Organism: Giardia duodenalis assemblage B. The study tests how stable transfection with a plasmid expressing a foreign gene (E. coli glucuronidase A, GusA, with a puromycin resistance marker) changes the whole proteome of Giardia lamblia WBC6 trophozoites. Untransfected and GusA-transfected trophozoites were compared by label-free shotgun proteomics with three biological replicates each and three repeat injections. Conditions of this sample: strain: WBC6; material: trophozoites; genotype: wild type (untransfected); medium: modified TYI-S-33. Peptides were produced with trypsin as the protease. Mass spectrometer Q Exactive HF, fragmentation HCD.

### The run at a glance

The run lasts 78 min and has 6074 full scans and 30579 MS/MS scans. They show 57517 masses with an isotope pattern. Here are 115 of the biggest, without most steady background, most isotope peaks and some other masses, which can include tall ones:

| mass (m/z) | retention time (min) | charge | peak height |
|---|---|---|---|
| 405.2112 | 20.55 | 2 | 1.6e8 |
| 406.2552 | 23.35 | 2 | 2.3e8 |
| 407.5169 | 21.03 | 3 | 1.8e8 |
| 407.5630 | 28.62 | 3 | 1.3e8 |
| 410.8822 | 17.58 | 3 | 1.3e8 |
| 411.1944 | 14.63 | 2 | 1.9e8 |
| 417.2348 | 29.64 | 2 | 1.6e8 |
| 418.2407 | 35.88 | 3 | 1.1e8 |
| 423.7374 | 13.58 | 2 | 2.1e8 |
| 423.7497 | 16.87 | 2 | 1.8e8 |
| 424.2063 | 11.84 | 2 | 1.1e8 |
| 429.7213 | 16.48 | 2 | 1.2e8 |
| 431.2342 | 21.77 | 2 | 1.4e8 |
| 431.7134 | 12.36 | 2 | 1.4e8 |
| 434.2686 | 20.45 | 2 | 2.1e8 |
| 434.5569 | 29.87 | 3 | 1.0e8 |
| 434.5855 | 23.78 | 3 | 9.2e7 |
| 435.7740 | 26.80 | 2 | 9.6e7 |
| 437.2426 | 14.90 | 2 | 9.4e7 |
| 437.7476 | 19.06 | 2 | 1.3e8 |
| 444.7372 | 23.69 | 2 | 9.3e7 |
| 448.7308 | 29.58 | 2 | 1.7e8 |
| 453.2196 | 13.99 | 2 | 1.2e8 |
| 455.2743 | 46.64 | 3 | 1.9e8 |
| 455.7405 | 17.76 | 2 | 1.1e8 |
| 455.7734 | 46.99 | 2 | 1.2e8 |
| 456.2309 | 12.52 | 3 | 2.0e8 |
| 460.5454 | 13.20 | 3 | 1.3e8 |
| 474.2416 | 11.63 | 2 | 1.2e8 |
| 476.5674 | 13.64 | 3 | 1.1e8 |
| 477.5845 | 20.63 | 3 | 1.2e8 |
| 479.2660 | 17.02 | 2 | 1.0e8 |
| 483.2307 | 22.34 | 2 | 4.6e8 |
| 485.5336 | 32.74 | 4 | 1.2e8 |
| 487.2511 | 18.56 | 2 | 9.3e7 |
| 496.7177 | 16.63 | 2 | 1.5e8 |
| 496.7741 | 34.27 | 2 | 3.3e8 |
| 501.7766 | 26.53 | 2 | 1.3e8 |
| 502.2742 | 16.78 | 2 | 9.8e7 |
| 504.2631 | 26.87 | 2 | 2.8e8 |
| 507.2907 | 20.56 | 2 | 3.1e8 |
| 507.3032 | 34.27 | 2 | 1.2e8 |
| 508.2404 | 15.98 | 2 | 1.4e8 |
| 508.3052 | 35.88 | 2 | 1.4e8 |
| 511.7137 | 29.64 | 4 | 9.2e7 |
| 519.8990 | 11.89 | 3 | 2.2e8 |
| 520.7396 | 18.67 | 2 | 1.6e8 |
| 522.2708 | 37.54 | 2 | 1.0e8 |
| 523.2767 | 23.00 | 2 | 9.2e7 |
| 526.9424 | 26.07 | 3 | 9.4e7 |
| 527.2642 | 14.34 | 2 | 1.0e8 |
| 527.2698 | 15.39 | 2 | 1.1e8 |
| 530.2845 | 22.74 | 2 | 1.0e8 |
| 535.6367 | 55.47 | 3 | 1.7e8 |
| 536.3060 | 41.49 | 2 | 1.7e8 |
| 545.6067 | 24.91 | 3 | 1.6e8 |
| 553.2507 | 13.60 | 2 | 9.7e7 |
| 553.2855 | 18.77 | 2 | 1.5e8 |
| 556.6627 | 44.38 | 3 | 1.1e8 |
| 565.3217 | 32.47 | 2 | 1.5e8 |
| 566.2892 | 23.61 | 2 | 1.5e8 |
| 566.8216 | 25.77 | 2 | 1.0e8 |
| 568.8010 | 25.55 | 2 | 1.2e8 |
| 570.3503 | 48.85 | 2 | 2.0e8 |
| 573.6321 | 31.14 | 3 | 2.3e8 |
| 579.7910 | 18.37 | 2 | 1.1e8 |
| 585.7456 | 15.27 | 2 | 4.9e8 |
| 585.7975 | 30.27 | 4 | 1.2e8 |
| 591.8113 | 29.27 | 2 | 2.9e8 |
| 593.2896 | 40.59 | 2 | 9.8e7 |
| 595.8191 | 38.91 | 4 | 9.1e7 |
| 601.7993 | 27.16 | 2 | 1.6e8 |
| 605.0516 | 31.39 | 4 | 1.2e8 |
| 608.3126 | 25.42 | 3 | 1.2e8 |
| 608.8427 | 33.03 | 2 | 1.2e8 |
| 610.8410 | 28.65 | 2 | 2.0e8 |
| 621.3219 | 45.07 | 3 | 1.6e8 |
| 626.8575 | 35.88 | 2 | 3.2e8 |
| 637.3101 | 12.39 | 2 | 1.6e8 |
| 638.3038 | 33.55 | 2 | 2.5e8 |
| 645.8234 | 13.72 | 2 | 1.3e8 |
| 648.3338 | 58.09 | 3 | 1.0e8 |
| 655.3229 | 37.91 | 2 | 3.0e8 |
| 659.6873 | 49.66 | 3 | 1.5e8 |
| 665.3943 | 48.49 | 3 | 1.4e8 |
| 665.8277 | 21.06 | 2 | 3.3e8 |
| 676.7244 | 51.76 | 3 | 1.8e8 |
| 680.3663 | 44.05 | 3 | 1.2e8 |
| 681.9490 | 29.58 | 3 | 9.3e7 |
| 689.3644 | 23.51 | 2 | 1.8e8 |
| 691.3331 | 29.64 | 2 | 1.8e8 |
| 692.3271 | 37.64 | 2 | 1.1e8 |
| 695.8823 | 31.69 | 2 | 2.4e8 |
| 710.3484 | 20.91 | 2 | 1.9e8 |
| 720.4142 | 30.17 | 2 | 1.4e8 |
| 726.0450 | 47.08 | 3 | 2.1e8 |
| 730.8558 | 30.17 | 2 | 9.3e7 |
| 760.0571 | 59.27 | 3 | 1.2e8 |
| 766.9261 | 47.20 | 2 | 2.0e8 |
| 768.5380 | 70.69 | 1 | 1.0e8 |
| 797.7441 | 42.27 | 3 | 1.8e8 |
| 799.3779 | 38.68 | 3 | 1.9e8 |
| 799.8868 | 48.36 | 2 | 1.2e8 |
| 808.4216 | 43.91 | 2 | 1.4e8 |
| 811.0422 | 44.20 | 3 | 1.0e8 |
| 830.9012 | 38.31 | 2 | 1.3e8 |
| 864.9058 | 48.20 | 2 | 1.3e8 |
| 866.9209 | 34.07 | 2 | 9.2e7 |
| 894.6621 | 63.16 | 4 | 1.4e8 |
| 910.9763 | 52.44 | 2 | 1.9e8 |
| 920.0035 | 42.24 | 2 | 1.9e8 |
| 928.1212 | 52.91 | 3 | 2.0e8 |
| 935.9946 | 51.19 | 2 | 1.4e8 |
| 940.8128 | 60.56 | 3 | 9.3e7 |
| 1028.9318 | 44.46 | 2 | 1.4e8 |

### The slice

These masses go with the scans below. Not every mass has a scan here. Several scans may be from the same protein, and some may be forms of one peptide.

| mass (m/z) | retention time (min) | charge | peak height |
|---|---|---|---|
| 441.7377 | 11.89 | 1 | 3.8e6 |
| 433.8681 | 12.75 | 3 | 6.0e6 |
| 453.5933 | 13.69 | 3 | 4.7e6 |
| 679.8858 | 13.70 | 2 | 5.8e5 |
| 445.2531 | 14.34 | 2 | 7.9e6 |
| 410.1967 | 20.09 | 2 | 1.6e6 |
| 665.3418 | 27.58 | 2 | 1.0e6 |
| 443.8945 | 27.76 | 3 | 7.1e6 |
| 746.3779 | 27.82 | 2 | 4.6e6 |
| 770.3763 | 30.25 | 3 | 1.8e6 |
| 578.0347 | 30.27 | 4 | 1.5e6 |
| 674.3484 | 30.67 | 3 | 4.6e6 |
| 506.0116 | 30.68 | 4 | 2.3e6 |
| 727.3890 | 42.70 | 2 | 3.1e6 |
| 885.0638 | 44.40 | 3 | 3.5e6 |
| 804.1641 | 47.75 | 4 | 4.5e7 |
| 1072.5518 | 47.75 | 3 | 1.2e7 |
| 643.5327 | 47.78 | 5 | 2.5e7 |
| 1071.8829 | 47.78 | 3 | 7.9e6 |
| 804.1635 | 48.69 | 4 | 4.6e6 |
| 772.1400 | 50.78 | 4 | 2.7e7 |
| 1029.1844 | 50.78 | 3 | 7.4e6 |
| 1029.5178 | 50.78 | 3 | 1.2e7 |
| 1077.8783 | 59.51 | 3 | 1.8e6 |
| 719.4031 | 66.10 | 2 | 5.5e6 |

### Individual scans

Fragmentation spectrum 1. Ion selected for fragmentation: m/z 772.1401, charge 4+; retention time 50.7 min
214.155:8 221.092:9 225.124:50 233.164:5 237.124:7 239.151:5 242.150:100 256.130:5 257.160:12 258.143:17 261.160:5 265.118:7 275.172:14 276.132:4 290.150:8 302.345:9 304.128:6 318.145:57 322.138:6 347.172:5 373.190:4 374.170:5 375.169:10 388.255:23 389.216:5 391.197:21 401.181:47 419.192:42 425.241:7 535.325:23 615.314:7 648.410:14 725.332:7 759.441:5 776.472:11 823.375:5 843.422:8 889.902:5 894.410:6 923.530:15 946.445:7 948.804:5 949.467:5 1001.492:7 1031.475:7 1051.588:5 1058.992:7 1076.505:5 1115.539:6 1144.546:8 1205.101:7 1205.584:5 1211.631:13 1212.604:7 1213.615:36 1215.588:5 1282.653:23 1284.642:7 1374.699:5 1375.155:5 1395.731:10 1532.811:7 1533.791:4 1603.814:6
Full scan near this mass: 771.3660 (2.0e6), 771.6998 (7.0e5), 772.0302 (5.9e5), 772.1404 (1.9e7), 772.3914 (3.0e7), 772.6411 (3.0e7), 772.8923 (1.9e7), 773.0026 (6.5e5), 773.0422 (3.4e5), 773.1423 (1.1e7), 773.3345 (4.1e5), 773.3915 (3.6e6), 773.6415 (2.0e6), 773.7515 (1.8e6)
Peptide: IQPGYTPVIDC(+57.02)HTAHIAC(+57.02)QFQLFLQK - very high, 99%
Annotated peaks: [(275.172, "y2"), (388.255, "y3"), (535.325, "y4"), (648.410, "y5"), (776.472, "y6"), (923.530, "y7"), (1051.588, "y8"), (1211.631, "y9"), (1282.653, "y10"), (1395.731, "y11"), (1532.811, "y12"), (1603.814, "y13"), (1001.492, "y16²⁺"), (1058.992, "y17²⁺"), (1115.539, "y18²⁺"), (1213.615, "y20²⁺"), (948.804, "y24³⁺"), (242.150, "b2"), (257.160, "y2-H2O"), (258.143, "y2-NH3"), (759.441, "y6-NH3"), (1205.101, "y20-NH3²⁺"), (225.124, "b2-NH3"), (214.155, "a2"), (221.092, "internal-GY"), (233.164, "internal-LF-CO"), (237.124, "internal-YT-CO"), (261.160, "internal-LF"), (265.118, "internal-YT"), (276.132, "internal-QF"), (304.128, "internal-GYT-H2O"), (318.145, "internal-PGY"), (322.138, "internal-GYT"), (389.216, "internal-FQL"), (419.192, "internal-PGYT"), (425.241, "internal-PVID"), (615.314, "internal-PGYTPV")]

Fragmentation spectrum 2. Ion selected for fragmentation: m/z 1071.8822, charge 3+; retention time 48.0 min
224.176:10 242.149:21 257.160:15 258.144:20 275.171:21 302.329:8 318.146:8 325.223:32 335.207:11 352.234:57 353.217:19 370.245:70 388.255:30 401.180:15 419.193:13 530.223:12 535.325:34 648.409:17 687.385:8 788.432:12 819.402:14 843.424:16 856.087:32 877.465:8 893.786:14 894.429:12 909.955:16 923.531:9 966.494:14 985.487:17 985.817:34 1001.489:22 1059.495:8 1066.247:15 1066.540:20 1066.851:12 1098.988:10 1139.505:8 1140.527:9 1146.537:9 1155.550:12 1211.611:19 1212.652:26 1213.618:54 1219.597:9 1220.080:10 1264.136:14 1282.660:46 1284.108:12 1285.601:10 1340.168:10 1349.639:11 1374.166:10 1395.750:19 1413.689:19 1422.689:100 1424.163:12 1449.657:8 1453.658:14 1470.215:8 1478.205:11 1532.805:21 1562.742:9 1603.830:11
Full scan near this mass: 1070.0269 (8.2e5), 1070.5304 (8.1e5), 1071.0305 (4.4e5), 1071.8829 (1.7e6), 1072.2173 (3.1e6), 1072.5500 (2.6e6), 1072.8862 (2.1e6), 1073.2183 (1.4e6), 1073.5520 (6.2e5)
Compared with scan 1, this peptide measures about 128.09 Da heavier. Recurring here: scan 1's y7, y9, y10, y11, y12, y13, y16²⁺ and y20²⁺. Moved by the same mass: scan 1's b2 to 370.245 (b3 here).
Peptide: KIQPGYTPVIDC(+57.02)HTAHIAC(+57.02)QFQLFLQK - very high, 99%
Annotated peaks: [(275.171, "y2"), (388.255, "y3"), (535.325, "y4"), (648.409, "y5"), (923.531, "y7"), (1211.611, "y9"), (1282.660, "y10"), (1395.750, "y11"), (1532.805, "y12"), (1603.830, "y13"), (1001.489, "y16²⁺"), (1213.618, "y20²⁺"), (1264.136, "y21²⁺"), (1374.166, "y23²⁺"), (1422.689, "y24²⁺"), (370.245, "b3"), (687.385, "b6"), (788.432, "b7"), (1212.652, "b11"), (909.955, "b16²⁺"), (966.494, "b17²⁺"), (1219.597, "b21²⁺"), (1340.168, "b23²⁺"), (1413.689, "b24²⁺"), (1470.215, "b25²⁺"), (257.160, "y2-H2O"), (258.144, "y2-NH3"), (1478.205, "y25-NH3²⁺"), (224.176, "b2-H2O"), (352.234, "b3-H2O"), (353.217, "b3-NH3"), (242.149, "internal-IQ"), (318.146, "internal-PGY"), (419.193, "internal-PGYT")]

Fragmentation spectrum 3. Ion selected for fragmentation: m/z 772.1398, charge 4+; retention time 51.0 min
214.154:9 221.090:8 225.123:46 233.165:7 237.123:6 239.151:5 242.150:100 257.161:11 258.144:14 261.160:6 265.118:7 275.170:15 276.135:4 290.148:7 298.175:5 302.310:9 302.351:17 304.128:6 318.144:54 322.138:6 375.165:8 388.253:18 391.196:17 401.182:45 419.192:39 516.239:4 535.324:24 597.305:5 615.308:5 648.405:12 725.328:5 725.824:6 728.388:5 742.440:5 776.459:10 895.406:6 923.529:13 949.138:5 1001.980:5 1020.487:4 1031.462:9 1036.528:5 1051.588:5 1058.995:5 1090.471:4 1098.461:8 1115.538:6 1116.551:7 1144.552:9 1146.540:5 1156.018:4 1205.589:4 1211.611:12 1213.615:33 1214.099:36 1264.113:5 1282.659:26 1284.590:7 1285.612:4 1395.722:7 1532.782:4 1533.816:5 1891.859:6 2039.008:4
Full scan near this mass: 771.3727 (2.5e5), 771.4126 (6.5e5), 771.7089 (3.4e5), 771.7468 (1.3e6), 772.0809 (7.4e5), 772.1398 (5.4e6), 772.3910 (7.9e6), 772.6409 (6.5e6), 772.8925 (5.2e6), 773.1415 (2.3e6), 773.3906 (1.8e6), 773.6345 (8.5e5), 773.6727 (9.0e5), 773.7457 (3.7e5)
Same precursor as scan 1 and at about the same time. Shared peaks include that scan's y8, y9, y10, y11, y12, y17²⁺, y18²⁺ and y20²⁺.
Peptide: IQPGYTPVIDC(+57.02)HTAHIAC(+57.02)QFQLFLQK - very high, 99%
Annotated peaks: [(275.170, "y2"), (388.253, "y3"), (535.324, "y4"), (648.405, "y5"), (776.459, "y6"), (923.529, "y7"), (1051.588, "y8"), (1211.611, "y9"), (1282.659, "y10"), (1395.722, "y11"), (1532.782, "y12"), (1058.995, "y17²⁺"), (1115.538, "y18²⁺"), (1213.615, "y20²⁺"), (1264.113, "y21²⁺"), (242.150, "b2"), (257.161, "y2-H2O"), (258.144, "y2-NH3"), (225.123, "b2-NH3"), (1146.540, "b20-H2O²⁺"), (214.154, "a2"), (221.090, "internal-GY"), (233.165, "internal-LF-CO"), (237.123, "internal-YT-CO"), (261.160, "internal-LF"), (265.118, "internal-YT"), (276.135, "internal-QF"), (298.175, "internal-TPV"), (304.128, "internal-GYT-H2O"), (318.144, "internal-PGY"), (322.138, "internal-GYT"), (419.192, "internal-PGYT"), (516.239, "internal-PGYTP"), (615.308, "internal-PGYTPV")]

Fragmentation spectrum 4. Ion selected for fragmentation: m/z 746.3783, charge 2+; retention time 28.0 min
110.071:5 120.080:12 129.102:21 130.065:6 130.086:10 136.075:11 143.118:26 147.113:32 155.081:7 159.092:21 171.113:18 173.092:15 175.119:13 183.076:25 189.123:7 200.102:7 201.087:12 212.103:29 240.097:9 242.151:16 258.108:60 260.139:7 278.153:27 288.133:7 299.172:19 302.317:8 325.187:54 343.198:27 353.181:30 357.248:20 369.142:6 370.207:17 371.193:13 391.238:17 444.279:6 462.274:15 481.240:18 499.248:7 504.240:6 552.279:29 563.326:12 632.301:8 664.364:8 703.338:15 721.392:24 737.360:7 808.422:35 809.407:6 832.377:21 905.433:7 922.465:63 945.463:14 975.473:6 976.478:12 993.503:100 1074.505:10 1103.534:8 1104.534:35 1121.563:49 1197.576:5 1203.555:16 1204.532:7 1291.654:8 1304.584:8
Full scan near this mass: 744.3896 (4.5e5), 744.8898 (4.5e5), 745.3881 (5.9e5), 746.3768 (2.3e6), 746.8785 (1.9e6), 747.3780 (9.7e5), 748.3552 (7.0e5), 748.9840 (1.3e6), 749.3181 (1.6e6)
Peptide: EAGLQANSGTTALMK - very high, 99%
Annotated peaks: [(147.113, "y1"), (278.153, "y2"), (391.238, "y3"), (462.274, "y4"), (563.326, "y5"), (664.364, "y6"), (721.392, "y7"), (808.422, "y8"), (922.465, "y9"), (993.503, "y10"), (1121.563, "y11"), (201.087, "b2"), (258.108, "b3"), (371.193, "b4"), (499.248, "b5"), (129.102, "y1-H2O"), (130.086, "y1-NH3"), (905.433, "y9-NH3"), (976.478, "y10-NH3"), (1104.534, "y11-NH3"), (183.076, "b2-H2O"), (240.097, "b3-H2O"), (353.181, "b4-H2O"), (481.240, "b5-H2O"), (552.279, "b6-H2O"), (1197.576, "b13-NH3"), (173.092, "a2"), (343.198, "a4"), (143.118, "internal-GL-CO"), (171.113, "internal-GL"), (200.102, "internal-QA"), (242.151, "internal-LQ"), (299.172, "internal-GLQ"), (370.207, "internal-AGLQ")]
Likely interfering peptide: WTEEIEAQEAER [z=2] - y1 175.119, b2 288.133, y4 504.240, y5 632.301, y6 703.338, y7 832.377, y8 945.463, y9 1074.505, y10 1203.555

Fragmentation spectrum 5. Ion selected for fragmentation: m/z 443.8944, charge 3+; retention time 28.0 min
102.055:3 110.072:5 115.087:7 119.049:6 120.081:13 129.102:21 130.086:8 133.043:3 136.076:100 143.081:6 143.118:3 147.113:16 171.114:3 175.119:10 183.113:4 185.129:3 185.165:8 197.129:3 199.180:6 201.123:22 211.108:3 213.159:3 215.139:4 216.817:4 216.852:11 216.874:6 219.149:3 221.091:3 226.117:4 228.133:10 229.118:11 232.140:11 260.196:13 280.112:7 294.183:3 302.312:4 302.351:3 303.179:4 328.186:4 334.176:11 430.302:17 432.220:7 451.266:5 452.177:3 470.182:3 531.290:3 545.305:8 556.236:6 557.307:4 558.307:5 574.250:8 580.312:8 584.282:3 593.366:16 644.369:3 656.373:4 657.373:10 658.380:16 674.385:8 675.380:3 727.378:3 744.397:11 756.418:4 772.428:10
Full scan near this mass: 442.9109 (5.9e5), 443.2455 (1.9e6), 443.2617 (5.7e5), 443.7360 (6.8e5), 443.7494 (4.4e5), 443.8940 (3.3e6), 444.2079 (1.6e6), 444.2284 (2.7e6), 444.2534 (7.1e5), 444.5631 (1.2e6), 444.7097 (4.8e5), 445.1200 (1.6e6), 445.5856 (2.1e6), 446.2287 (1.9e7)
Peptide: NKDDTYYGIIK - very high, 99%
Annotated peaks: [(147.113, "y1"), (260.196, "y2"), (430.302, "y4"), (593.366, "y5"), (574.250, "b5"), (129.102, "y1-H2O"), (130.086, "y1-NH3"), (226.117, "b2-NH3"), (556.236, "b5-H2O"), (334.176, "internal-YGI"), (136.076, "imm Y")]

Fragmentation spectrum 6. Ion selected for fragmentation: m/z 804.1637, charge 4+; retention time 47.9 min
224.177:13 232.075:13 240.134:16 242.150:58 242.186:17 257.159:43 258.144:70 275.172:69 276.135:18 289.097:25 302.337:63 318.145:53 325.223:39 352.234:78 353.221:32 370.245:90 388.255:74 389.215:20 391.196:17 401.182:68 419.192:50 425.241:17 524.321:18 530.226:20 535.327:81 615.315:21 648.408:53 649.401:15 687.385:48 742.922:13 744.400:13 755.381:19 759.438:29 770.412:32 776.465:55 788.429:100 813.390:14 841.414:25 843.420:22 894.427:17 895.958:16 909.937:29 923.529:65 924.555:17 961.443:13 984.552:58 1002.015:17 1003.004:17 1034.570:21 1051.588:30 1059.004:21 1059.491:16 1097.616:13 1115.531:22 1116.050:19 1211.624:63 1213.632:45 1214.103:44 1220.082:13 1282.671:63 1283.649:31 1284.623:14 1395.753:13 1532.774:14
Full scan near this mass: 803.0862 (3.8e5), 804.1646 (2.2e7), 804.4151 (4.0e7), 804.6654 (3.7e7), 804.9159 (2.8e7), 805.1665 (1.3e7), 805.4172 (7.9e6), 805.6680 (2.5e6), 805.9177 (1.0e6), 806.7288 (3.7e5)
The same neutral mass as scan 2, at another charge and at about the same time. The peaks in common include that scan's y3, y4, y5, y7, y9, y10, y11 and y20²⁺.
Peptide: KIQPGYTPVIDC(+57.02)HTAHIAC(+57.02)QFQLFLQK - very high, 99%
Annotated peaks: [(275.172, "y2"), (388.255, "y3"), (535.327, "y4"), (648.408, "y5"), (776.465, "y6"), (923.529, "y7"), (1051.588, "y8"), (1211.624, "y9"), (1282.671, "y10"), (1395.753, "y11"), (1059.004, "y17²⁺"), (1115.531, "y18²⁺"), (1213.632, "y20²⁺"), (242.186, "b2"), (370.245, "b3"), (524.321, "b5"), (687.385, "b6"), (788.429, "b7"), (984.552, "b9"), (1097.616, "b10"), (755.381, "b13²⁺"), (841.414, "b15²⁺"), (909.937, "b16²⁺"), (1002.015, "b18²⁺"), (813.390, "b21³⁺"), (257.159, "y2-H2O"), (258.144, "y2-NH3"), (759.438, "y6-NH3"), (1034.570, "y8-NH3"), (224.177, "b2-H2O"), (352.234, "b3-H2O"), (353.221, "b3-NH3"), (770.412, "b7-H2O"), (232.075, "internal-AC(+57.02)"), (242.150, "internal-IQ"), (276.135, "internal-QF"), (289.097, "internal-C(+57.02)Q"), (318.145, "internal-PGY"), (419.192, "internal-PGYT"), (425.241, "internal-PVID"), (615.315, "internal-PGYTPV")]

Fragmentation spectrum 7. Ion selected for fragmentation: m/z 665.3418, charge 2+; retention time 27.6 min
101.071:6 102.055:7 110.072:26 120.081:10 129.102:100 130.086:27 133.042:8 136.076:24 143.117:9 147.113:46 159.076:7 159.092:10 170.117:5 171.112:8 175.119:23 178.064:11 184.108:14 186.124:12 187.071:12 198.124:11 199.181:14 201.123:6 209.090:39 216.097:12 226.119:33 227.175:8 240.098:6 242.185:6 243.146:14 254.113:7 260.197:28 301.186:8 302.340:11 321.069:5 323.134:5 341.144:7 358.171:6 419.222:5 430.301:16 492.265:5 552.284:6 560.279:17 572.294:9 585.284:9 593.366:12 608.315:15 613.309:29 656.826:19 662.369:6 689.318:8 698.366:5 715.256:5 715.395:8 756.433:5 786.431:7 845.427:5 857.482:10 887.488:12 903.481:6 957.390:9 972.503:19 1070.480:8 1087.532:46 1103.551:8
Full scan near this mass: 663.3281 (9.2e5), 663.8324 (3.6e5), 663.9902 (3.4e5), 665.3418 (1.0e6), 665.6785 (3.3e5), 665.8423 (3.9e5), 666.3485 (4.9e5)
Same neutral mass as scan 5, at another charge and at about the same time. Recurring here: scan 5's y1, y2, y4 and y5.
Peptide: NKDDTYYGIIK - high, 90%
Annotated peaks: [(147.113, "y1"), (260.197, "y2"), (430.301, "y4"), (593.366, "y5"), (756.433, "y6"), (857.482, "y7"), (972.503, "y8"), (1087.532, "y9"), (608.315, "y10²⁺"), (243.146, "b2"), (358.171, "b3"), (957.390, "b8"), (1070.480, "b9"), (129.102, "y1-H2O"), (130.086, "y1-NH3"), (242.185, "y2-H2O"), (226.119, "b2-NH3"), (341.144, "b3-NH3"), (656.826, "p-NH3²⁺"), (136.076, "imm Y")]

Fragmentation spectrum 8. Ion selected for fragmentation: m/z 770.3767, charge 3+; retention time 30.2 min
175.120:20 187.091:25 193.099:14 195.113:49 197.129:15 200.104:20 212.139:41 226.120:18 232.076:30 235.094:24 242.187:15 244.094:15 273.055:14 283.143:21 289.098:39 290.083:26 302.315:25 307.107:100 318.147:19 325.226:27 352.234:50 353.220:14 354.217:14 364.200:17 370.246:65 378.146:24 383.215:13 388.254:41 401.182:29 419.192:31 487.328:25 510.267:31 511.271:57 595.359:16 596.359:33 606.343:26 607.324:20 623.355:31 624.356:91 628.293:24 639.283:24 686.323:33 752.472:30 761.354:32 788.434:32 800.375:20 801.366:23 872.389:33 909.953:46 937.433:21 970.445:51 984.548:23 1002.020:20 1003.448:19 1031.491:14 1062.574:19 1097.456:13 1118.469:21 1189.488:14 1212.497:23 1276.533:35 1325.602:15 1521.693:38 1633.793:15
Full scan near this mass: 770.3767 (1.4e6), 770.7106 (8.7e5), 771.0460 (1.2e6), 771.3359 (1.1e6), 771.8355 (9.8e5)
Relative to scan 2, the neutral mass is about 904.52 Da lighter. The peaks in common include that scan's b3, b7 and b16²⁺. Shifted by that mass, divided by the ion's charge: scan 2's y10 to 378.146 (y3 here), y12 to 628.293 (y5 here), y20²⁺ to 761.354 (y13²⁺ here), y24²⁺ to 970.445 (y17²⁺ here).
Peptide: KIQPGYTPVIDC(+57.02)HTAHIAC(+57.02)Q - very high, 99%
Annotated peaks: [(307.107, "y2"), (378.146, "y3"), (628.293, "y5"), (800.375, "y7"), (937.433, "y8"), (1097.456, "y9"), (1212.497, "y10"), (1521.693, "y13"), (761.354, "y13²⁺"), (970.445, "y17²⁺"), (242.187, "b2"), (370.246, "b3"), (788.434, "b7"), (984.548, "b9"), (909.953, "b16²⁺"), (1002.020, "b18²⁺"), (289.098, "y2-H2O"), (290.083, "y2-NH3"), (352.234, "b3-H2O"), (353.220, "b3-NH3"), (283.143, "internal-QPG"), (318.147, "internal-PGY"), (419.192, "internal-PGYT")]

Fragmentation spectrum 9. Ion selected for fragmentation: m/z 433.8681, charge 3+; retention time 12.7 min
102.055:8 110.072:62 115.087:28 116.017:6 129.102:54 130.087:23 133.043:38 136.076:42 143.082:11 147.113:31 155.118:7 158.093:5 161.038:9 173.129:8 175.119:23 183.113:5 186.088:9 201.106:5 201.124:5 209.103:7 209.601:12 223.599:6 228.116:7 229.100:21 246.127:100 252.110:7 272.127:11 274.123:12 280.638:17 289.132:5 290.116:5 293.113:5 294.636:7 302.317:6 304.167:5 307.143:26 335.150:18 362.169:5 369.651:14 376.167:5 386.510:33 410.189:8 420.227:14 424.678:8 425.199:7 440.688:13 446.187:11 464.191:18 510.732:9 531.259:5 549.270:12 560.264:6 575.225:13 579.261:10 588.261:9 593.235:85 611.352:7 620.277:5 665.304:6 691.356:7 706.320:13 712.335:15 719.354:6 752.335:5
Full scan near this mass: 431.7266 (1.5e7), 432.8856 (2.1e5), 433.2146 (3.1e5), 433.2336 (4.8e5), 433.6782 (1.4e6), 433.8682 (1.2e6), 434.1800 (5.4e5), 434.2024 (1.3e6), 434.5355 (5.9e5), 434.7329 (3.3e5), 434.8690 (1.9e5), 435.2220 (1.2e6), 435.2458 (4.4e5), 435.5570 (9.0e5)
Peptide: AAHNGHYEIC(+57.02)K - very high, 99%
Annotated peaks: [(147.113, "y1"), (307.143, "y2"), (420.227, "y3"), (549.270, "y4"), (712.335, "y5"), (425.199, "y6²⁺"), (510.732, "y8²⁺"), (579.261, "y9²⁺"), (386.510, "y9³⁺"), (410.189, "y10³⁺"), (143.082, "b2"), (588.261, "b6"), (294.636, "b6²⁺"), (376.167, "b7²⁺"), (440.688, "b8²⁺"), (129.102, "y1-H2O"), (130.087, "y1-NH3"), (289.132, "y2-H2O"), (290.116, "y2-NH3"), (531.259, "y4-H2O"), (115.087, "a2"), (446.187, "internal-HNGH"), (102.055, "imm E"), (110.072, "imm H"), (133.043, "imm C(cam)"), (136.076, "imm Y")]

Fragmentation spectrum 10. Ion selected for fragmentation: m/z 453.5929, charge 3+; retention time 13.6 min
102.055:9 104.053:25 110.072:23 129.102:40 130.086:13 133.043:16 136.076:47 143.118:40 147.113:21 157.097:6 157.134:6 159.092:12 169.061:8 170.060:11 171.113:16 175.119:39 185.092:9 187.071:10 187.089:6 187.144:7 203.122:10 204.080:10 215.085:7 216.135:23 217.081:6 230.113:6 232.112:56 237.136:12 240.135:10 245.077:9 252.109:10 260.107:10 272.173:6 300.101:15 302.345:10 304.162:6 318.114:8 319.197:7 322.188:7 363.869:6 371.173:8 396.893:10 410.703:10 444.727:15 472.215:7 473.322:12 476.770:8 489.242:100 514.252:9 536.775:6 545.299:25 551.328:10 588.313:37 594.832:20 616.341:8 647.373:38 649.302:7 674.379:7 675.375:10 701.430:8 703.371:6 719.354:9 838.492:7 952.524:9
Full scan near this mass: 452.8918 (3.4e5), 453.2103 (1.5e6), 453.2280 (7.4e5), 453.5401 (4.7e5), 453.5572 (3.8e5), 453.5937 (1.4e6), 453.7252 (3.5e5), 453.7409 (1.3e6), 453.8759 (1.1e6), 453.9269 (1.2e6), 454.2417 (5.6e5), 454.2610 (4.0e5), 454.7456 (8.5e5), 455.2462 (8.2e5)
Peptide: AVVHNHLDAVKR - very high, 99%
Annotated peaks: [(175.119, "y1"), (473.322, "y4"), (701.430, "y6"), (838.492, "y7"), (952.524, "y8"), (476.770, "y8²⁺"), (545.299, "y9²⁺"), (363.869, "y9³⁺"), (594.832, "y10²⁺"), (396.893, "y10³⁺"), (171.113, "b2"), (143.118, "a2"), (110.072, "imm H")]
Likely interfering peptide: EGMVGQER [z=2] - b2 187.071, y2 304.162, b3 318.114, y4 489.242, y5 588.313, y6 719.354

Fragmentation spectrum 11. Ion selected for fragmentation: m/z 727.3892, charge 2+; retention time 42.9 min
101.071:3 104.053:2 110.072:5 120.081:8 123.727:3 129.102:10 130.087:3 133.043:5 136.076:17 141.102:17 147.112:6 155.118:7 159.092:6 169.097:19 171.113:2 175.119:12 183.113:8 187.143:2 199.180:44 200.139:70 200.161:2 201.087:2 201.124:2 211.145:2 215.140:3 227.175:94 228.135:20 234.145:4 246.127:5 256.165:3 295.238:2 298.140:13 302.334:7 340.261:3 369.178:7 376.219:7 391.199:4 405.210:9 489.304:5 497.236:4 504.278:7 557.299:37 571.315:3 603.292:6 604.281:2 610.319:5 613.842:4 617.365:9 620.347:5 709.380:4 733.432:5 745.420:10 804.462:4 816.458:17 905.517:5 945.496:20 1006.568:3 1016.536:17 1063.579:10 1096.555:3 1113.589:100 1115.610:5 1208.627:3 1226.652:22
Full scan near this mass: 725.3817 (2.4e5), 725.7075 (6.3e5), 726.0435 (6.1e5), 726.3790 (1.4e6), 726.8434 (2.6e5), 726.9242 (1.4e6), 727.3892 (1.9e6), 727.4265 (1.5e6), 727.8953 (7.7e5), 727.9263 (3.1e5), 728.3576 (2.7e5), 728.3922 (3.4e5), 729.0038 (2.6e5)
Peptide: NIYGTTALMIAASK - very high, 99%
Annotated peaks: [(147.112, "y1"), (234.145, "y2"), (376.219, "y4"), (489.304, "y5"), (620.347, "y6"), (733.432, "y7"), (804.462, "y8"), (905.517, "y9"), (1006.568, "y10"), (1063.579, "y11"), (1226.652, "y12"), (228.135, "b2"), (391.199, "b3"), (129.102, "y1-H2O"), (130.087, "y1-NH3"), (1208.627, "y12-H2O"), (200.139, "a2"), (256.165, "internal-IAA"), (104.053, "imm M"), (136.076, "imm Y")]
Likely interfering peptide: ILIPAEAQLVTER [z=2] - y1 175.119, b2 227.175, b3 340.261, y3 405.210, y4 504.278, y5 617.365, y6 745.420, y7 816.458, y8 945.496, y9 1016.536, y10 1113.589

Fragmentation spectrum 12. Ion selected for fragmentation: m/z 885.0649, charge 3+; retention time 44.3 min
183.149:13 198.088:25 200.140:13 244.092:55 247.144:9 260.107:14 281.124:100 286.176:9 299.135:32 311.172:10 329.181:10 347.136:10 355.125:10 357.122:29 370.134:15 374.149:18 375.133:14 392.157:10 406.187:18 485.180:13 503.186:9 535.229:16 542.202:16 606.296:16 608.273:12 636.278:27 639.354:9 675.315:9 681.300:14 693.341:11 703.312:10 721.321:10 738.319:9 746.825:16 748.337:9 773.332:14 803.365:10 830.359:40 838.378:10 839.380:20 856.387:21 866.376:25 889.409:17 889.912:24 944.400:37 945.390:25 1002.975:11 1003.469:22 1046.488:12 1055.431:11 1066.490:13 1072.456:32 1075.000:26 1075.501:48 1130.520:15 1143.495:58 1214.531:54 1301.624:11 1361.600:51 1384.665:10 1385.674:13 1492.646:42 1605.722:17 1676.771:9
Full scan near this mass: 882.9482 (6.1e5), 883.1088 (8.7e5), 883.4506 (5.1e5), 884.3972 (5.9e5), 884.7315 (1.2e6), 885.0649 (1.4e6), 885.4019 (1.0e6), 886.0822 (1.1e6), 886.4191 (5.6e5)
Peptide: EGGMQGSGGLTALMFAAQNGHTEC(+57.02)AR at M+2 - very high, 99%
Annotated peaks: [(406.187, "y3"), (535.229, "y4"), (636.278, "y5"), (773.332, "y6"), (830.359, "y7"), (944.400, "y8"), (1072.456, "y9"), (1143.495, "y10"), (1214.531, "y11"), (1361.600, "y12"), (681.300, "y12²⁺"), (1492.646, "y13"), (746.825, "y13²⁺"), (1605.722, "y14"), (803.365, "y14²⁺"), (1676.771, "y15"), (889.409, "y16²⁺"), (1002.975, "y19²⁺"), (1046.488, "y20²⁺"), (1075.000, "y21²⁺"), (244.092, "b3"), (375.133, "b4"), (503.186, "b5"), (1055.431, "y9-NH3"), (1066.490, "y21-NH3²⁺"), (1130.520, "y22-NH3²⁺"), (357.122, "b4-H2O"), (485.180, "b5-H2O"), (542.202, "b6-H2O"), (347.136, "a4"), (260.107, "internal-MQ"), (286.176, "internal-LTA"), (329.181, "internal-GGLT"), (374.149, "internal-GGMQ"), (889.912, "y16²⁺+i"), (1003.469, "y19²⁺+i"), (1075.501, "y21²⁺+i")]

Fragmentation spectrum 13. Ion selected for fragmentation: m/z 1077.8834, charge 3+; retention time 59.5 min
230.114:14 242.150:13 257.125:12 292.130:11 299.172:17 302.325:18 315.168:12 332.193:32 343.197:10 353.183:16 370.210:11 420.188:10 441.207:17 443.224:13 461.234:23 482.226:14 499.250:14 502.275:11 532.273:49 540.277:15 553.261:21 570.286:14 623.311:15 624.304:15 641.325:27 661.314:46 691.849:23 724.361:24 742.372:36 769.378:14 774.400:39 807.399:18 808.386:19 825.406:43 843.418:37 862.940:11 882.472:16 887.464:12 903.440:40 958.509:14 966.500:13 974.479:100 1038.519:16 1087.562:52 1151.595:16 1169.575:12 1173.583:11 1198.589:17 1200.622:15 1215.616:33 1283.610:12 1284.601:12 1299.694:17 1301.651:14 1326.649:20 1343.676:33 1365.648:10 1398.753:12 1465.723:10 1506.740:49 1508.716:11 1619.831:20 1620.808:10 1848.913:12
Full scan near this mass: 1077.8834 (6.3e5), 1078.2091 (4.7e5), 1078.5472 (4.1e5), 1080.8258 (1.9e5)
Peptide: QGLAEAATTPSAANVTQLYQQIAELEAENAK at M+1 - very high, 99%
Annotated peaks: [(332.193, "y3"), (461.234, "y4"), (532.273, "y5"), (661.314, "y6"), (774.400, "y7"), (903.440, "y8"), (974.479, "y9"), (1087.562, "y10"), (1215.616, "y11"), (1343.676, "y12"), (1506.740, "y13"), (1619.831, "y14"), (1848.913, "y16"), (299.172, "b3"), (370.210, "b4"), (499.250, "b5"), (570.286, "b6"), (641.325, "b7"), (742.372, "b8"), (843.418, "b9"), (1169.575, "b13"), (1283.610, "b14"), (315.168, "y3-NH3"), (443.224, "y4-H2O"), (1198.589, "y11-NH3"), (1326.649, "y12-NH3"), (353.183, "b4-NH3"), (482.226, "b5-NH3"), (553.261, "b6-NH3"), (623.311, "b7-H2O"), (624.304, "b7-NH3"), (724.361, "b8-H2O"), (825.406, "b9-H2O"), (1365.648, "b15-NH3"), (1465.723, "b16-H2O"), (230.114, "internal-TQ"), (242.150, "internal-QL"), (257.125, "internal-QQ"), (292.130, "internal-YQ"), (343.197, "internal-TQL"), (420.188, "internal-YQQ"), (441.207, "internal-PSAAN"), (540.277, "internal-PSAANV")]

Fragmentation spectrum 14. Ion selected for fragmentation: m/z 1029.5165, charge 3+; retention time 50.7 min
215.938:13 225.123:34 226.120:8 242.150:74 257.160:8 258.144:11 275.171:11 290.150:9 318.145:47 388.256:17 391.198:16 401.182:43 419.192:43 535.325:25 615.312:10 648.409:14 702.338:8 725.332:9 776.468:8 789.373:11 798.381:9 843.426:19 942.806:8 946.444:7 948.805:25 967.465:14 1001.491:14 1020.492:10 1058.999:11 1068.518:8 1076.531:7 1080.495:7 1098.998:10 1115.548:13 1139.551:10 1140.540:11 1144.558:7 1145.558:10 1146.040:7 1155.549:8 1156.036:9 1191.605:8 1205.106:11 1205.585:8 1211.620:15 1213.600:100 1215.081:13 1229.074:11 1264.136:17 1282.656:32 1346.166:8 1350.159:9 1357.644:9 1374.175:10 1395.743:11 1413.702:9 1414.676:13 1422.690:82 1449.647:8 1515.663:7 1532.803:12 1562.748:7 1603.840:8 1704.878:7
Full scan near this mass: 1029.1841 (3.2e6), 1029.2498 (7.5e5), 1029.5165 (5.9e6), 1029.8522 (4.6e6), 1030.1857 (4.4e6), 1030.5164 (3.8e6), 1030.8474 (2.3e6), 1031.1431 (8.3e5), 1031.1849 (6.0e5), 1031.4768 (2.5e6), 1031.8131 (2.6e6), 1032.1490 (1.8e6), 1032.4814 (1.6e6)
Peptide: IQPGYTPVIDC(+57.02)HTAHIAC(+57.02)QFQLFLQK at M+1 - very high, 99%
Annotated peaks: [(275.171, "y2"), (388.256, "y3"), (535.325, "y4"), (648.409, "y5"), (776.468, "y6"), (1211.620, "y9"), (1282.656, "y10"), (1395.743, "y11"), (1532.803, "y12"), (1603.840, "y13"), (1704.878, "y14"), (1001.491, "y16²⁺"), (1058.999, "y17²⁺"), (1115.548, "y18²⁺"), (1213.600, "y20²⁺"), (1264.136, "y21²⁺"), (1374.175, "y23²⁺"), (1422.690, "y24²⁺"), (948.805, "y24³⁺"), (242.150, "b2"), (1155.549, "b20²⁺"), (257.160, "y2-H2O"), (258.144, "y2-NH3"), (1205.106, "y20-NH3²⁺"), (1413.702, "y24-H2O²⁺"), (225.123, "b2-NH3"), (226.120, "internal-QP"), (318.145, "internal-PGY"), (419.192, "internal-PGYT"), (615.312, "internal-PGYTPV")]

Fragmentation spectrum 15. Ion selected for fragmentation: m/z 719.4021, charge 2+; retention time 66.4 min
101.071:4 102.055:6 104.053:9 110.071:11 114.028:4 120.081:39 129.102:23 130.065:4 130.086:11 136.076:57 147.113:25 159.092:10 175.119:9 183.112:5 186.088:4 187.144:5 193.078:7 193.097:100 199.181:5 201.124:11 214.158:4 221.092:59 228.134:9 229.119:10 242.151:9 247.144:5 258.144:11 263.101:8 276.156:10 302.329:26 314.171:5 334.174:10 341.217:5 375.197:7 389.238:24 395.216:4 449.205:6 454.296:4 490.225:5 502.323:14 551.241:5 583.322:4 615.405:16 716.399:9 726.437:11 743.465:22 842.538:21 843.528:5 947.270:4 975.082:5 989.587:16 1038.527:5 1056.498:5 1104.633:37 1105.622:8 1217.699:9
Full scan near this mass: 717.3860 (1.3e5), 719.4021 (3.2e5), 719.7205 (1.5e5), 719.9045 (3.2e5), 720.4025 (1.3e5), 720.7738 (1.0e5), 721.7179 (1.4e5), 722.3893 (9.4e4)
Peptide: GYLDFVQLLLEK - very high, 99%
Annotated peaks: [(147.113, "y1"), (276.156, "y2"), (389.238, "y3"), (502.323, "y4"), (615.405, "y5"), (743.465, "y6"), (842.538, "y7"), (989.587, "y8"), (1104.633, "y9"), (1217.699, "y10"), (221.092, "b2"), (334.174, "b3"), (449.205, "b4"), (129.102, "y1-H2O"), (130.086, "y1-NH3"), (258.144, "y2-H2O"), (726.437, "y6-NH3"), (193.097, "a2"), (201.124, "internal-LD-CO"), (228.134, "internal-VQ"), (229.119, "internal-LD"), (242.151, "internal-QL"), (247.144, "internal-FV"), (263.101, "internal-DF"), (341.217, "internal-VQL"), (490.225, "internal-DFVQ"), (101.071, "imm Q"), (102.055, "imm E"), (120.081, "imm F"), (136.076, "imm Y")]

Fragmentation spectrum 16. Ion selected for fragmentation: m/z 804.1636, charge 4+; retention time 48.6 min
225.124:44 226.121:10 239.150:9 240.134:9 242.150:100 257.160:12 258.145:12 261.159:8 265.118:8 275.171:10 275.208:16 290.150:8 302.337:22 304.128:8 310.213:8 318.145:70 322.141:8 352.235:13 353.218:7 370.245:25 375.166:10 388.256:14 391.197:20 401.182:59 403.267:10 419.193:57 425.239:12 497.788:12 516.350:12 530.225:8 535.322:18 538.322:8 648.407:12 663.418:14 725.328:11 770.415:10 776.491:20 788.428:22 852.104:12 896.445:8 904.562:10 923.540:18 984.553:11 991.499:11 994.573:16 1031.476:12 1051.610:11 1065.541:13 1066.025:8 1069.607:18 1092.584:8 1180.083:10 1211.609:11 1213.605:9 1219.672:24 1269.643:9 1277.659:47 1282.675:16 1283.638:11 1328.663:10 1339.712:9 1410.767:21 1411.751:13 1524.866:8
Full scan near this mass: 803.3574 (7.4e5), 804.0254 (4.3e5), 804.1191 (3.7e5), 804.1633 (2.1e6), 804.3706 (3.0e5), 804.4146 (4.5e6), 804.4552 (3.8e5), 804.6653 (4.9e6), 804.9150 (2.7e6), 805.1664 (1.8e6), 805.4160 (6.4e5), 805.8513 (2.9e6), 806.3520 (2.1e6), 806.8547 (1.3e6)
The same neutral mass and time as scan 2, whose y2, y3, y4, y5, y7, y9, y10 and y20²⁺ are here too. So this is probably the same peptide, though this scan can't settle it alone.
Peptide: unassigned

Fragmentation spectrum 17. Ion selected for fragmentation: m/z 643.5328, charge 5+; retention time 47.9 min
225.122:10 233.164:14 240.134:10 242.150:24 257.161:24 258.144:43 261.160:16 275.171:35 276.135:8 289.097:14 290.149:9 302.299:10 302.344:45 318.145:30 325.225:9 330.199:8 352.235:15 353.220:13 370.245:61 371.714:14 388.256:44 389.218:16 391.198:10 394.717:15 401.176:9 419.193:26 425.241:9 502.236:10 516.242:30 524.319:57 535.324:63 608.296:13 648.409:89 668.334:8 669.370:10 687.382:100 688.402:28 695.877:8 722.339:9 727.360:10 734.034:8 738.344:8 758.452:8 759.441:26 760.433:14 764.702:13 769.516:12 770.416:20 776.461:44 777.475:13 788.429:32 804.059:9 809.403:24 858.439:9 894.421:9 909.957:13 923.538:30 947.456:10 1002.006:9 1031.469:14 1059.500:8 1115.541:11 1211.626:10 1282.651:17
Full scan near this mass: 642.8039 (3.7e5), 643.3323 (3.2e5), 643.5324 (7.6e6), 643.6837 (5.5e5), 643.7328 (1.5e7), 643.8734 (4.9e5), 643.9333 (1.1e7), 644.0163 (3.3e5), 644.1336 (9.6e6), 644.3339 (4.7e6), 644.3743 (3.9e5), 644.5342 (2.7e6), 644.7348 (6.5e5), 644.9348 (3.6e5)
Same neutral mass as scan 6, at another charge and at about the same time. Shared peaks include that scan's y3, y4, y5, y6, y7, y9, y10 and y18²⁺.
Peptide: KIQPGYTPVIDC(+57.02)HTAHIAC(+57.02)QFQLFLQK - very high, 99%
Annotated peaks: [(275.171, "y2"), (388.256, "y3"), (535.324, "y4"), (648.409, "y5"), (776.461, "y6"), (923.538, "y7"), (1211.626, "y9"), (1282.651, "y10"), (1115.541, "y18²⁺"), (809.403, "y20³⁺"), (370.245, "b3"), (524.319, "b5"), (687.382, "b6"), (788.429, "b7"), (394.717, "b7²⁺"), (909.957, "b16²⁺"), (1002.006, "b18²⁺"), (668.334, "b18³⁺"), (257.161, "y2-H2O"), (258.144, "y2-NH3"), (759.441, "y6-NH3"), (352.235, "b3-H2O"), (353.220, "b3-NH3"), (669.370, "b6-H2O"), (770.416, "b7-H2O"), (760.433, "a7"), (233.164, "internal-LF-CO"), (242.150, "internal-IQ"), (261.160, "internal-LF"), (276.135, "internal-QF"), (289.097, "internal-C(+57.02)Q"), (318.145, "internal-PGY"), (389.218, "internal-FQL"), (419.193, "internal-PGYT"), (425.241, "internal-PVID"), (516.242, "internal-PGYTP")]

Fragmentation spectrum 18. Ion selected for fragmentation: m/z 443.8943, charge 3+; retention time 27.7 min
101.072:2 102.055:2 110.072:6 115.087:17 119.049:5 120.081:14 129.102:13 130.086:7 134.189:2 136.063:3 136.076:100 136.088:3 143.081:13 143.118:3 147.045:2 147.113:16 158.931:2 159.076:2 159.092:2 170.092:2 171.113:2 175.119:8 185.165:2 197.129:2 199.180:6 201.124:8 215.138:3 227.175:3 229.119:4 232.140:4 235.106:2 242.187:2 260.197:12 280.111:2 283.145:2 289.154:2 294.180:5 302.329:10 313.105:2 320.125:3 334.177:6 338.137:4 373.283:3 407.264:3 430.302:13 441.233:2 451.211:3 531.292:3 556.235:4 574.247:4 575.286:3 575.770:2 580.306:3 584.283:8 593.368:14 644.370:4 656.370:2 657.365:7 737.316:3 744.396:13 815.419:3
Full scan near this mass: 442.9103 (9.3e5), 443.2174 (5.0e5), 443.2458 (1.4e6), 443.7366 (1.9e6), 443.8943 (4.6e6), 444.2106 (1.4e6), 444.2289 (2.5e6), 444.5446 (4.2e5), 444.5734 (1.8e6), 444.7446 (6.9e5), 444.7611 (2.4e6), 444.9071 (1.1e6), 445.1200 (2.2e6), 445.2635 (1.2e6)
The same precursor as scan 5 and at about the same time. Shared peaks include that scan's b5, y1, y2, y4 and y5.
Peptide: NKDDTYYGIIK - very high, 99%
Annotated peaks: [(147.113, "y1"), (260.197, "y2"), (373.283, "y3"), (430.302, "y4"), (593.368, "y5"), (574.247, "b5"), (737.316, "b6"), (129.102, "y1-H2O"), (130.086, "y1-NH3"), (242.187, "y2-H2O"), (556.235, "b5-H2O"), (143.118, "internal-GI-CO"), (171.113, "internal-GI"), (199.180, "internal-II-CO"), (227.175, "internal-II"), (334.177, "internal-YGI"), (136.076, "imm Y")]

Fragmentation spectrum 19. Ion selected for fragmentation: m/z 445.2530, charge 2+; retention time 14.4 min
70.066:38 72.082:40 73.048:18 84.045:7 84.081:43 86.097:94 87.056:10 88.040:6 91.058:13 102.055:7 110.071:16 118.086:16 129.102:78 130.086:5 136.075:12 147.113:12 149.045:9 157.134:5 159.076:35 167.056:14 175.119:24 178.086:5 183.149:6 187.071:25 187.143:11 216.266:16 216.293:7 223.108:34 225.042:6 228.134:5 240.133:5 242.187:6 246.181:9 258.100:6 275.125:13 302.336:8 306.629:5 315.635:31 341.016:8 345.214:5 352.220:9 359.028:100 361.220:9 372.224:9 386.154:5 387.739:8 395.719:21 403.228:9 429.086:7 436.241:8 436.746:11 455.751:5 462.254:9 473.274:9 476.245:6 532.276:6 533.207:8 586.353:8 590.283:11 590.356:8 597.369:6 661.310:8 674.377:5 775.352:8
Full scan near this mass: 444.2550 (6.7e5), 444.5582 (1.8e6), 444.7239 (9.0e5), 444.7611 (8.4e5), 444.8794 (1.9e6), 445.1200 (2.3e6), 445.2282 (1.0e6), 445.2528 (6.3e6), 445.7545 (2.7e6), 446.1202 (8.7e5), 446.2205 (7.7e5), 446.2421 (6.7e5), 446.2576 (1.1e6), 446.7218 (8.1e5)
Peptide: DALKSEKV - very high, 99%
Annotated peaks: [(118.086, "y1"), (246.181, "y2"), (462.254, "y4"), (352.220, "y6²⁺"), (387.739, "y7²⁺"), (187.071, "b2"), (88.040, "a1"), (159.076, "a2"), (473.274, "internal-KSEK"), (72.082, "imm V"), (84.045, "imm E-H2O"), (84.081, "imm K-NH3"), (86.097, "imm L/I"), (102.055, "imm E")]

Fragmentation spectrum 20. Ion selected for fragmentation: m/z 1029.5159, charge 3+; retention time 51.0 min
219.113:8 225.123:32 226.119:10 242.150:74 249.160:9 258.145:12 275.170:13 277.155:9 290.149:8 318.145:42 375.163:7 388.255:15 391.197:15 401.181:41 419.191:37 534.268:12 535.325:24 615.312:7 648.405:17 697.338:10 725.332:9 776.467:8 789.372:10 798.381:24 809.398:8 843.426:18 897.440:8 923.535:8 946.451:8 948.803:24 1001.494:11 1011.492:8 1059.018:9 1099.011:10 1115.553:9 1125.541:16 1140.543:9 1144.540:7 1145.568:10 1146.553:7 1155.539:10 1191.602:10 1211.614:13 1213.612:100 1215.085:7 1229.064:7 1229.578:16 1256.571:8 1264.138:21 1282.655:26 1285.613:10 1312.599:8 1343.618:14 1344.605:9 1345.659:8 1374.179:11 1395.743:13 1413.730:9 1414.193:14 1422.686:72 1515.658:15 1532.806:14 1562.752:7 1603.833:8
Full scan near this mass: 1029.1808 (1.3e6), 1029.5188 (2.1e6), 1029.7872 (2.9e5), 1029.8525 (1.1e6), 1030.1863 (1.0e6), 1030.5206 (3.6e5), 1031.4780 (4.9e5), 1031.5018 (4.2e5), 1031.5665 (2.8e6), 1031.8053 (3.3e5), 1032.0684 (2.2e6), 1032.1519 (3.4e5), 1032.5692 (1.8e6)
Peptide: IQPGYTPVIDC(+57.02)HTAHIAC(+57.02)QFQLFLQK at M+1 - very high, 99%
Annotated peaks: [(275.170, "y2"), (388.255, "y3"), (535.325, "y4"), (648.405, "y5"), (776.467, "y6"), (923.535, "y7"), (1211.614, "y9"), (1282.655, "y10"), (1395.743, "y11"), (1532.806, "y12"), (1603.833, "y13"), (1001.494, "y16²⁺"), (1059.018, "y17²⁺"), (1115.553, "y18²⁺"), (1213.612, "y20²⁺"), (1264.138, "y21²⁺"), (1345.659, "y22²⁺"), (1374.179, "y23²⁺"), (1422.686, "y24²⁺"), (948.803, "y24³⁺"), (242.150, "b2"), (1155.539, "b20²⁺"), (258.145, "y2-NH3"), (1414.193, "y24-NH3²⁺"), (225.123, "b2-NH3"), (1146.553, "b20-H2O²⁺"), (226.119, "internal-QP"), (318.145, "internal-PGY"), (419.191, "internal-PGYT"), (615.312, "internal-PGYTPV")]

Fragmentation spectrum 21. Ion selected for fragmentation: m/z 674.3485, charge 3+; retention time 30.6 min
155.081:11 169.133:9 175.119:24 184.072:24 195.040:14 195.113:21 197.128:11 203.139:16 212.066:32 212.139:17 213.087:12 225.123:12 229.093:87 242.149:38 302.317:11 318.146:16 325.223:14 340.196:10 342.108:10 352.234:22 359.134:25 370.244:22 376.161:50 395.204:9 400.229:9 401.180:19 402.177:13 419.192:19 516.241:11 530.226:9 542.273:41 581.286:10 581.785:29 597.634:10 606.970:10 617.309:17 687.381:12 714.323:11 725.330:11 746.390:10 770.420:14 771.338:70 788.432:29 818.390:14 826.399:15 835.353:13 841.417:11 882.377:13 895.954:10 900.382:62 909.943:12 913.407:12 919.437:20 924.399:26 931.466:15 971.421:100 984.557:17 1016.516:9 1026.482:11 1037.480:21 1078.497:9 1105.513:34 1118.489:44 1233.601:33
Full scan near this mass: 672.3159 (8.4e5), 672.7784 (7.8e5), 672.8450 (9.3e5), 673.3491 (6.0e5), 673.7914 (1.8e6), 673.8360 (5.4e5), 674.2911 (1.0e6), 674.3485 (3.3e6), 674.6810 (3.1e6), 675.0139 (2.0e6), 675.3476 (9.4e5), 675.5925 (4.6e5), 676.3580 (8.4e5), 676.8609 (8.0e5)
Relative to scan 8, this peptide measures about 288.08 Da lighter. The peaks in common include that scan's b3, b7, b9 and b16²⁺. Moved by the same mass, divided by the ion's charge: scan 8's y10 to 924.399 (y8 here), y13 to 1233.601 (y11 here), y13²⁺ to 617.309 (y11²⁺ here), y17²⁺ to 826.399 (y15²⁺ here).
Peptide: KIQPGYTPVIDC(+57.02)HTAHIA - high, 90%
Annotated peaks: [(203.139, "y2"), (340.196, "y3"), (924.399, "y8"), (1037.480, "y9"), (1233.601, "y11"), (617.309, "y11²⁺"), (826.399, "y15²⁺"), (370.244, "b3"), (687.381, "b6"), (788.432, "b7"), (984.557, "b9"), (841.417, "b15²⁺"), (909.943, "b16²⁺"), (352.234, "b3-H2O"), (770.420, "b7-H2O"), (318.146, "internal-PGY"), (419.192, "internal-PGYT"), (516.241, "internal-PGYTP")]

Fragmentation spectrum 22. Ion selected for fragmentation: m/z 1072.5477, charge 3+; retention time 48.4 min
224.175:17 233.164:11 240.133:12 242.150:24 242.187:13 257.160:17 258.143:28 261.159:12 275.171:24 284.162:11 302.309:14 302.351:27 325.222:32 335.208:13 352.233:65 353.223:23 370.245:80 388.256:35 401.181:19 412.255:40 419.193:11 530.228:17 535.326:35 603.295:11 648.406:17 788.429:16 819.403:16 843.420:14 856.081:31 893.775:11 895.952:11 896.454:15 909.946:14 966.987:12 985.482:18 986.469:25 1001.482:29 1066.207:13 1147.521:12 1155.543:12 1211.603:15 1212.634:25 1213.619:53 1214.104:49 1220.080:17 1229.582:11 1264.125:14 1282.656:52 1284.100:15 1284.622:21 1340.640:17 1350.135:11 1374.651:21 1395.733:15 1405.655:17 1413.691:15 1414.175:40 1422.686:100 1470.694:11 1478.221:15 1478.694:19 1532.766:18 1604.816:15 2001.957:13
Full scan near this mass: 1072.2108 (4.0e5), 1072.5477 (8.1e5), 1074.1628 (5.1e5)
Peptide: KIQPGYTPVIDC(+57.02)HTAHIAC(+57.02)QFQLFLQK at M+2 - high, 90%
Annotated peaks: [(275.171, "y2"), (388.256, "y3"), (535.326, "y4"), (648.406, "y5"), (1211.603, "y9"), (1282.656, "y10"), (1395.733, "y11"), (2001.957, "y16"), (1001.482, "y16²⁺"), (1213.619, "y20²⁺"), (1264.125, "y21²⁺"), (1422.686, "y24²⁺"), (242.187, "b2"), (370.245, "b3"), (788.429, "b7"), (909.946, "b16²⁺"), (1413.691, "b24²⁺"), (257.160, "y2-H2O"), (258.143, "y2-NH3"), (1414.175, "y24-NH3²⁺"), (1478.221, "y25-NH3²⁺"), (224.175, "b2-H2O"), (352.233, "b3-H2O"), (353.223, "b3-NH3"), (1066.207, "p-NH3³⁺"), (233.164, "internal-LF-CO"), (242.150, "internal-IQ"), (261.159, "internal-LF"), (419.193, "internal-PGYT")]

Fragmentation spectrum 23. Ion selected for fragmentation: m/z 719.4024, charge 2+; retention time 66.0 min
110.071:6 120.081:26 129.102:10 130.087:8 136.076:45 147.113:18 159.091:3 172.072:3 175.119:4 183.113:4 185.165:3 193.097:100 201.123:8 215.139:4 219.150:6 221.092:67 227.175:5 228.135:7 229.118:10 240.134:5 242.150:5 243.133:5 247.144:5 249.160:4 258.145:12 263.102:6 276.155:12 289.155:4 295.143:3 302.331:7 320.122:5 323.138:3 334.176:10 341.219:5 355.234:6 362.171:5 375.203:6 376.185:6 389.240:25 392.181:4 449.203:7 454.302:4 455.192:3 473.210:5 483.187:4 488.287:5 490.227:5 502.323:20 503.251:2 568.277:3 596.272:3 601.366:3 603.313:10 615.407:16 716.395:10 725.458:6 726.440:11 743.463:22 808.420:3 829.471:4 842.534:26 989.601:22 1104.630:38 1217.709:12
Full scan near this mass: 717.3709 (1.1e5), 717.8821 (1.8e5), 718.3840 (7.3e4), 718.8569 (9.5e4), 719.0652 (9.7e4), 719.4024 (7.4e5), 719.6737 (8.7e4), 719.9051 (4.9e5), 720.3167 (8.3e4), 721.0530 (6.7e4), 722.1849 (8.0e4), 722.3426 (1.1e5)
The same precursor as scan 15 and at about the same time. Shared peaks include that scan's y3, y4, y5, y6, y7, y8, y9 and y10.
Peptide: GYLDFVQLLLEK - very high, 99%
Annotated peaks: [(147.113, "y1"), (276.155, "y2"), (389.240, "y3"), (502.323, "y4"), (615.407, "y5"), (743.463, "y6"), (842.534, "y7"), (989.601, "y8"), (1104.630, "y9"), (1217.709, "y10"), (221.092, "b2"), (334.176, "b3"), (449.203, "b4"), (596.272, "b5"), (129.102, "y1-H2O"), (130.087, "y1-NH3"), (258.145, "y2-H2O"), (725.458, "y6-H2O"), (726.440, "y6-NH3"), (193.097, "a2"), (568.277, "a5"), (201.123, "internal-LD-CO"), (215.139, "internal-LE-CO"), (219.150, "internal-FV-CO"), (227.175, "internal-LL"), (228.135, "internal-VQ"), (229.118, "internal-LD"), (242.150, "internal-QL"), (243.133, "internal-LE"), (247.144, "internal-FV"), (263.102, "internal-DF"), (341.219, "internal-VQL"), (355.234, "internal-QLL"), (362.171, "internal-DFV"), (375.203, "internal-FVQ"), (376.185, "internal-LDF"), (392.181, "internal-YLD"), (454.302, "internal-VQLL"), (488.287, "internal-FVQL"), (490.227, "internal-DFVQ"), (120.081, "imm F"), (136.076, "imm Y")]

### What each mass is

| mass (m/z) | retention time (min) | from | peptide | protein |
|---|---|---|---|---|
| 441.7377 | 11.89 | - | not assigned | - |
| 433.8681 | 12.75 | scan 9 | AAHNGHYEIC(+57.02)K | Protein 21.1 (A0A132NX33) |
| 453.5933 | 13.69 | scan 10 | AVVHNHLDAVKR | Protein 21.1 (A0A132NX33) |
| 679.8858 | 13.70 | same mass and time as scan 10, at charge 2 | AVVHNHLDAVKR | Protein 21.1 (A0A132NX33) |
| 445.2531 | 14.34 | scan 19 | DALKSEKV | - |
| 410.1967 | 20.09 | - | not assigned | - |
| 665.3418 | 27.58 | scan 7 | NKDDTYYGIIK | - |
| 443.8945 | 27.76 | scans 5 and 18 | NKDDTYYGIIK | - |
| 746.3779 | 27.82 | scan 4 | EAGLQANSGTTALMK | Protein 21.1 (A0A132NX33) |
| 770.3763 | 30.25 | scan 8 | KIQPGYTPVIDC(+57.02)HTAHIAC(+57.02)Q | Elongation factor 1-alpha (A0A132NMZ1) |
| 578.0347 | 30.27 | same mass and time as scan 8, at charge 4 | KIQPGYTPVIDC(+57.02)HTAHIAC(+57.02)Q | Elongation factor 1-alpha (A0A132NMZ1) |
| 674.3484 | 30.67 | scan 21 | KIQPGYTPVIDC(+57.02)HTAHIA | Elongation factor 1-alpha (A0A132NMZ1) |
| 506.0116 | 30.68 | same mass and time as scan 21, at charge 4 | KIQPGYTPVIDC(+57.02)HTAHIA | Elongation factor 1-alpha (A0A132NMZ1) |
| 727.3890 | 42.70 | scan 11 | NIYGTTALMIAASK | Protein 21.1 (A0A132NX33) |
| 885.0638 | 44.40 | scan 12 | EGGMQGSGGLTALMFAAQNGHTEC(+57.02)AR at M+2 | - |
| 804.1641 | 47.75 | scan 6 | KIQPGYTPVIDC(+57.02)HTAHIAC(+57.02)QFQLFLQK | Elongation factor 1-alpha (A0A132NMZ1) |
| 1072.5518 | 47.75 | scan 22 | KIQPGYTPVIDC(+57.02)HTAHIAC(+57.02)QFQLFLQK at M+2 | Elongation factor 1-alpha (A0A132NMZ1) |
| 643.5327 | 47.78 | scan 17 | KIQPGYTPVIDC(+57.02)HTAHIAC(+57.02)QFQLFLQK | Elongation factor 1-alpha (A0A132NMZ1) |
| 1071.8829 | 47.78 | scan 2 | KIQPGYTPVIDC(+57.02)HTAHIAC(+57.02)QFQLFLQK | Elongation factor 1-alpha (A0A132NMZ1) |
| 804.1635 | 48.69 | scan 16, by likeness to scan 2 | KIQPGYTPVIDC(+57.02)HTAHIAC(+57.02)QFQLFLQK | Elongation factor 1-alpha (A0A132NMZ1) |
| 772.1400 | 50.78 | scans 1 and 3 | IQPGYTPVIDC(+57.02)HTAHIAC(+57.02)QFQLFLQK | Elongation factor 1-alpha (A0A132NMZ1) |
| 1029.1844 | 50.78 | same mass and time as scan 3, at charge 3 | IQPGYTPVIDC(+57.02)HTAHIAC(+57.02)QFQLFLQK | Elongation factor 1-alpha (A0A132NMZ1) |
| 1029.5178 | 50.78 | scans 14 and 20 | IQPGYTPVIDC(+57.02)HTAHIAC(+57.02)QFQLFLQK at M+1 | Elongation factor 1-alpha (A0A132NMZ1) |
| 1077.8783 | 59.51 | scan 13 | QGLAEAATTPSAANVTQLYQQIAELEAENAK at M+1 | - |
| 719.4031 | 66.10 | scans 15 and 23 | GYLDFVQLLLEK | Protein 21.1 (A0A132NX33) |

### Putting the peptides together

- Scans 1, 2, 3, 6, 8, 14, 17, 20, 21 and 22: 4 peptides of Elongation factor 1-alpha (QR46_4633, A0A132NMZ1). These scans cover residues 341-367 of its 459 residues.
- Scans 4, 9, 10, 11, 15 and 23: 5 peptides of Protein 21.1 (QR46_1360, A0A132NX33). These scans cover residues 353-404 and 455-466 of its 502 residues.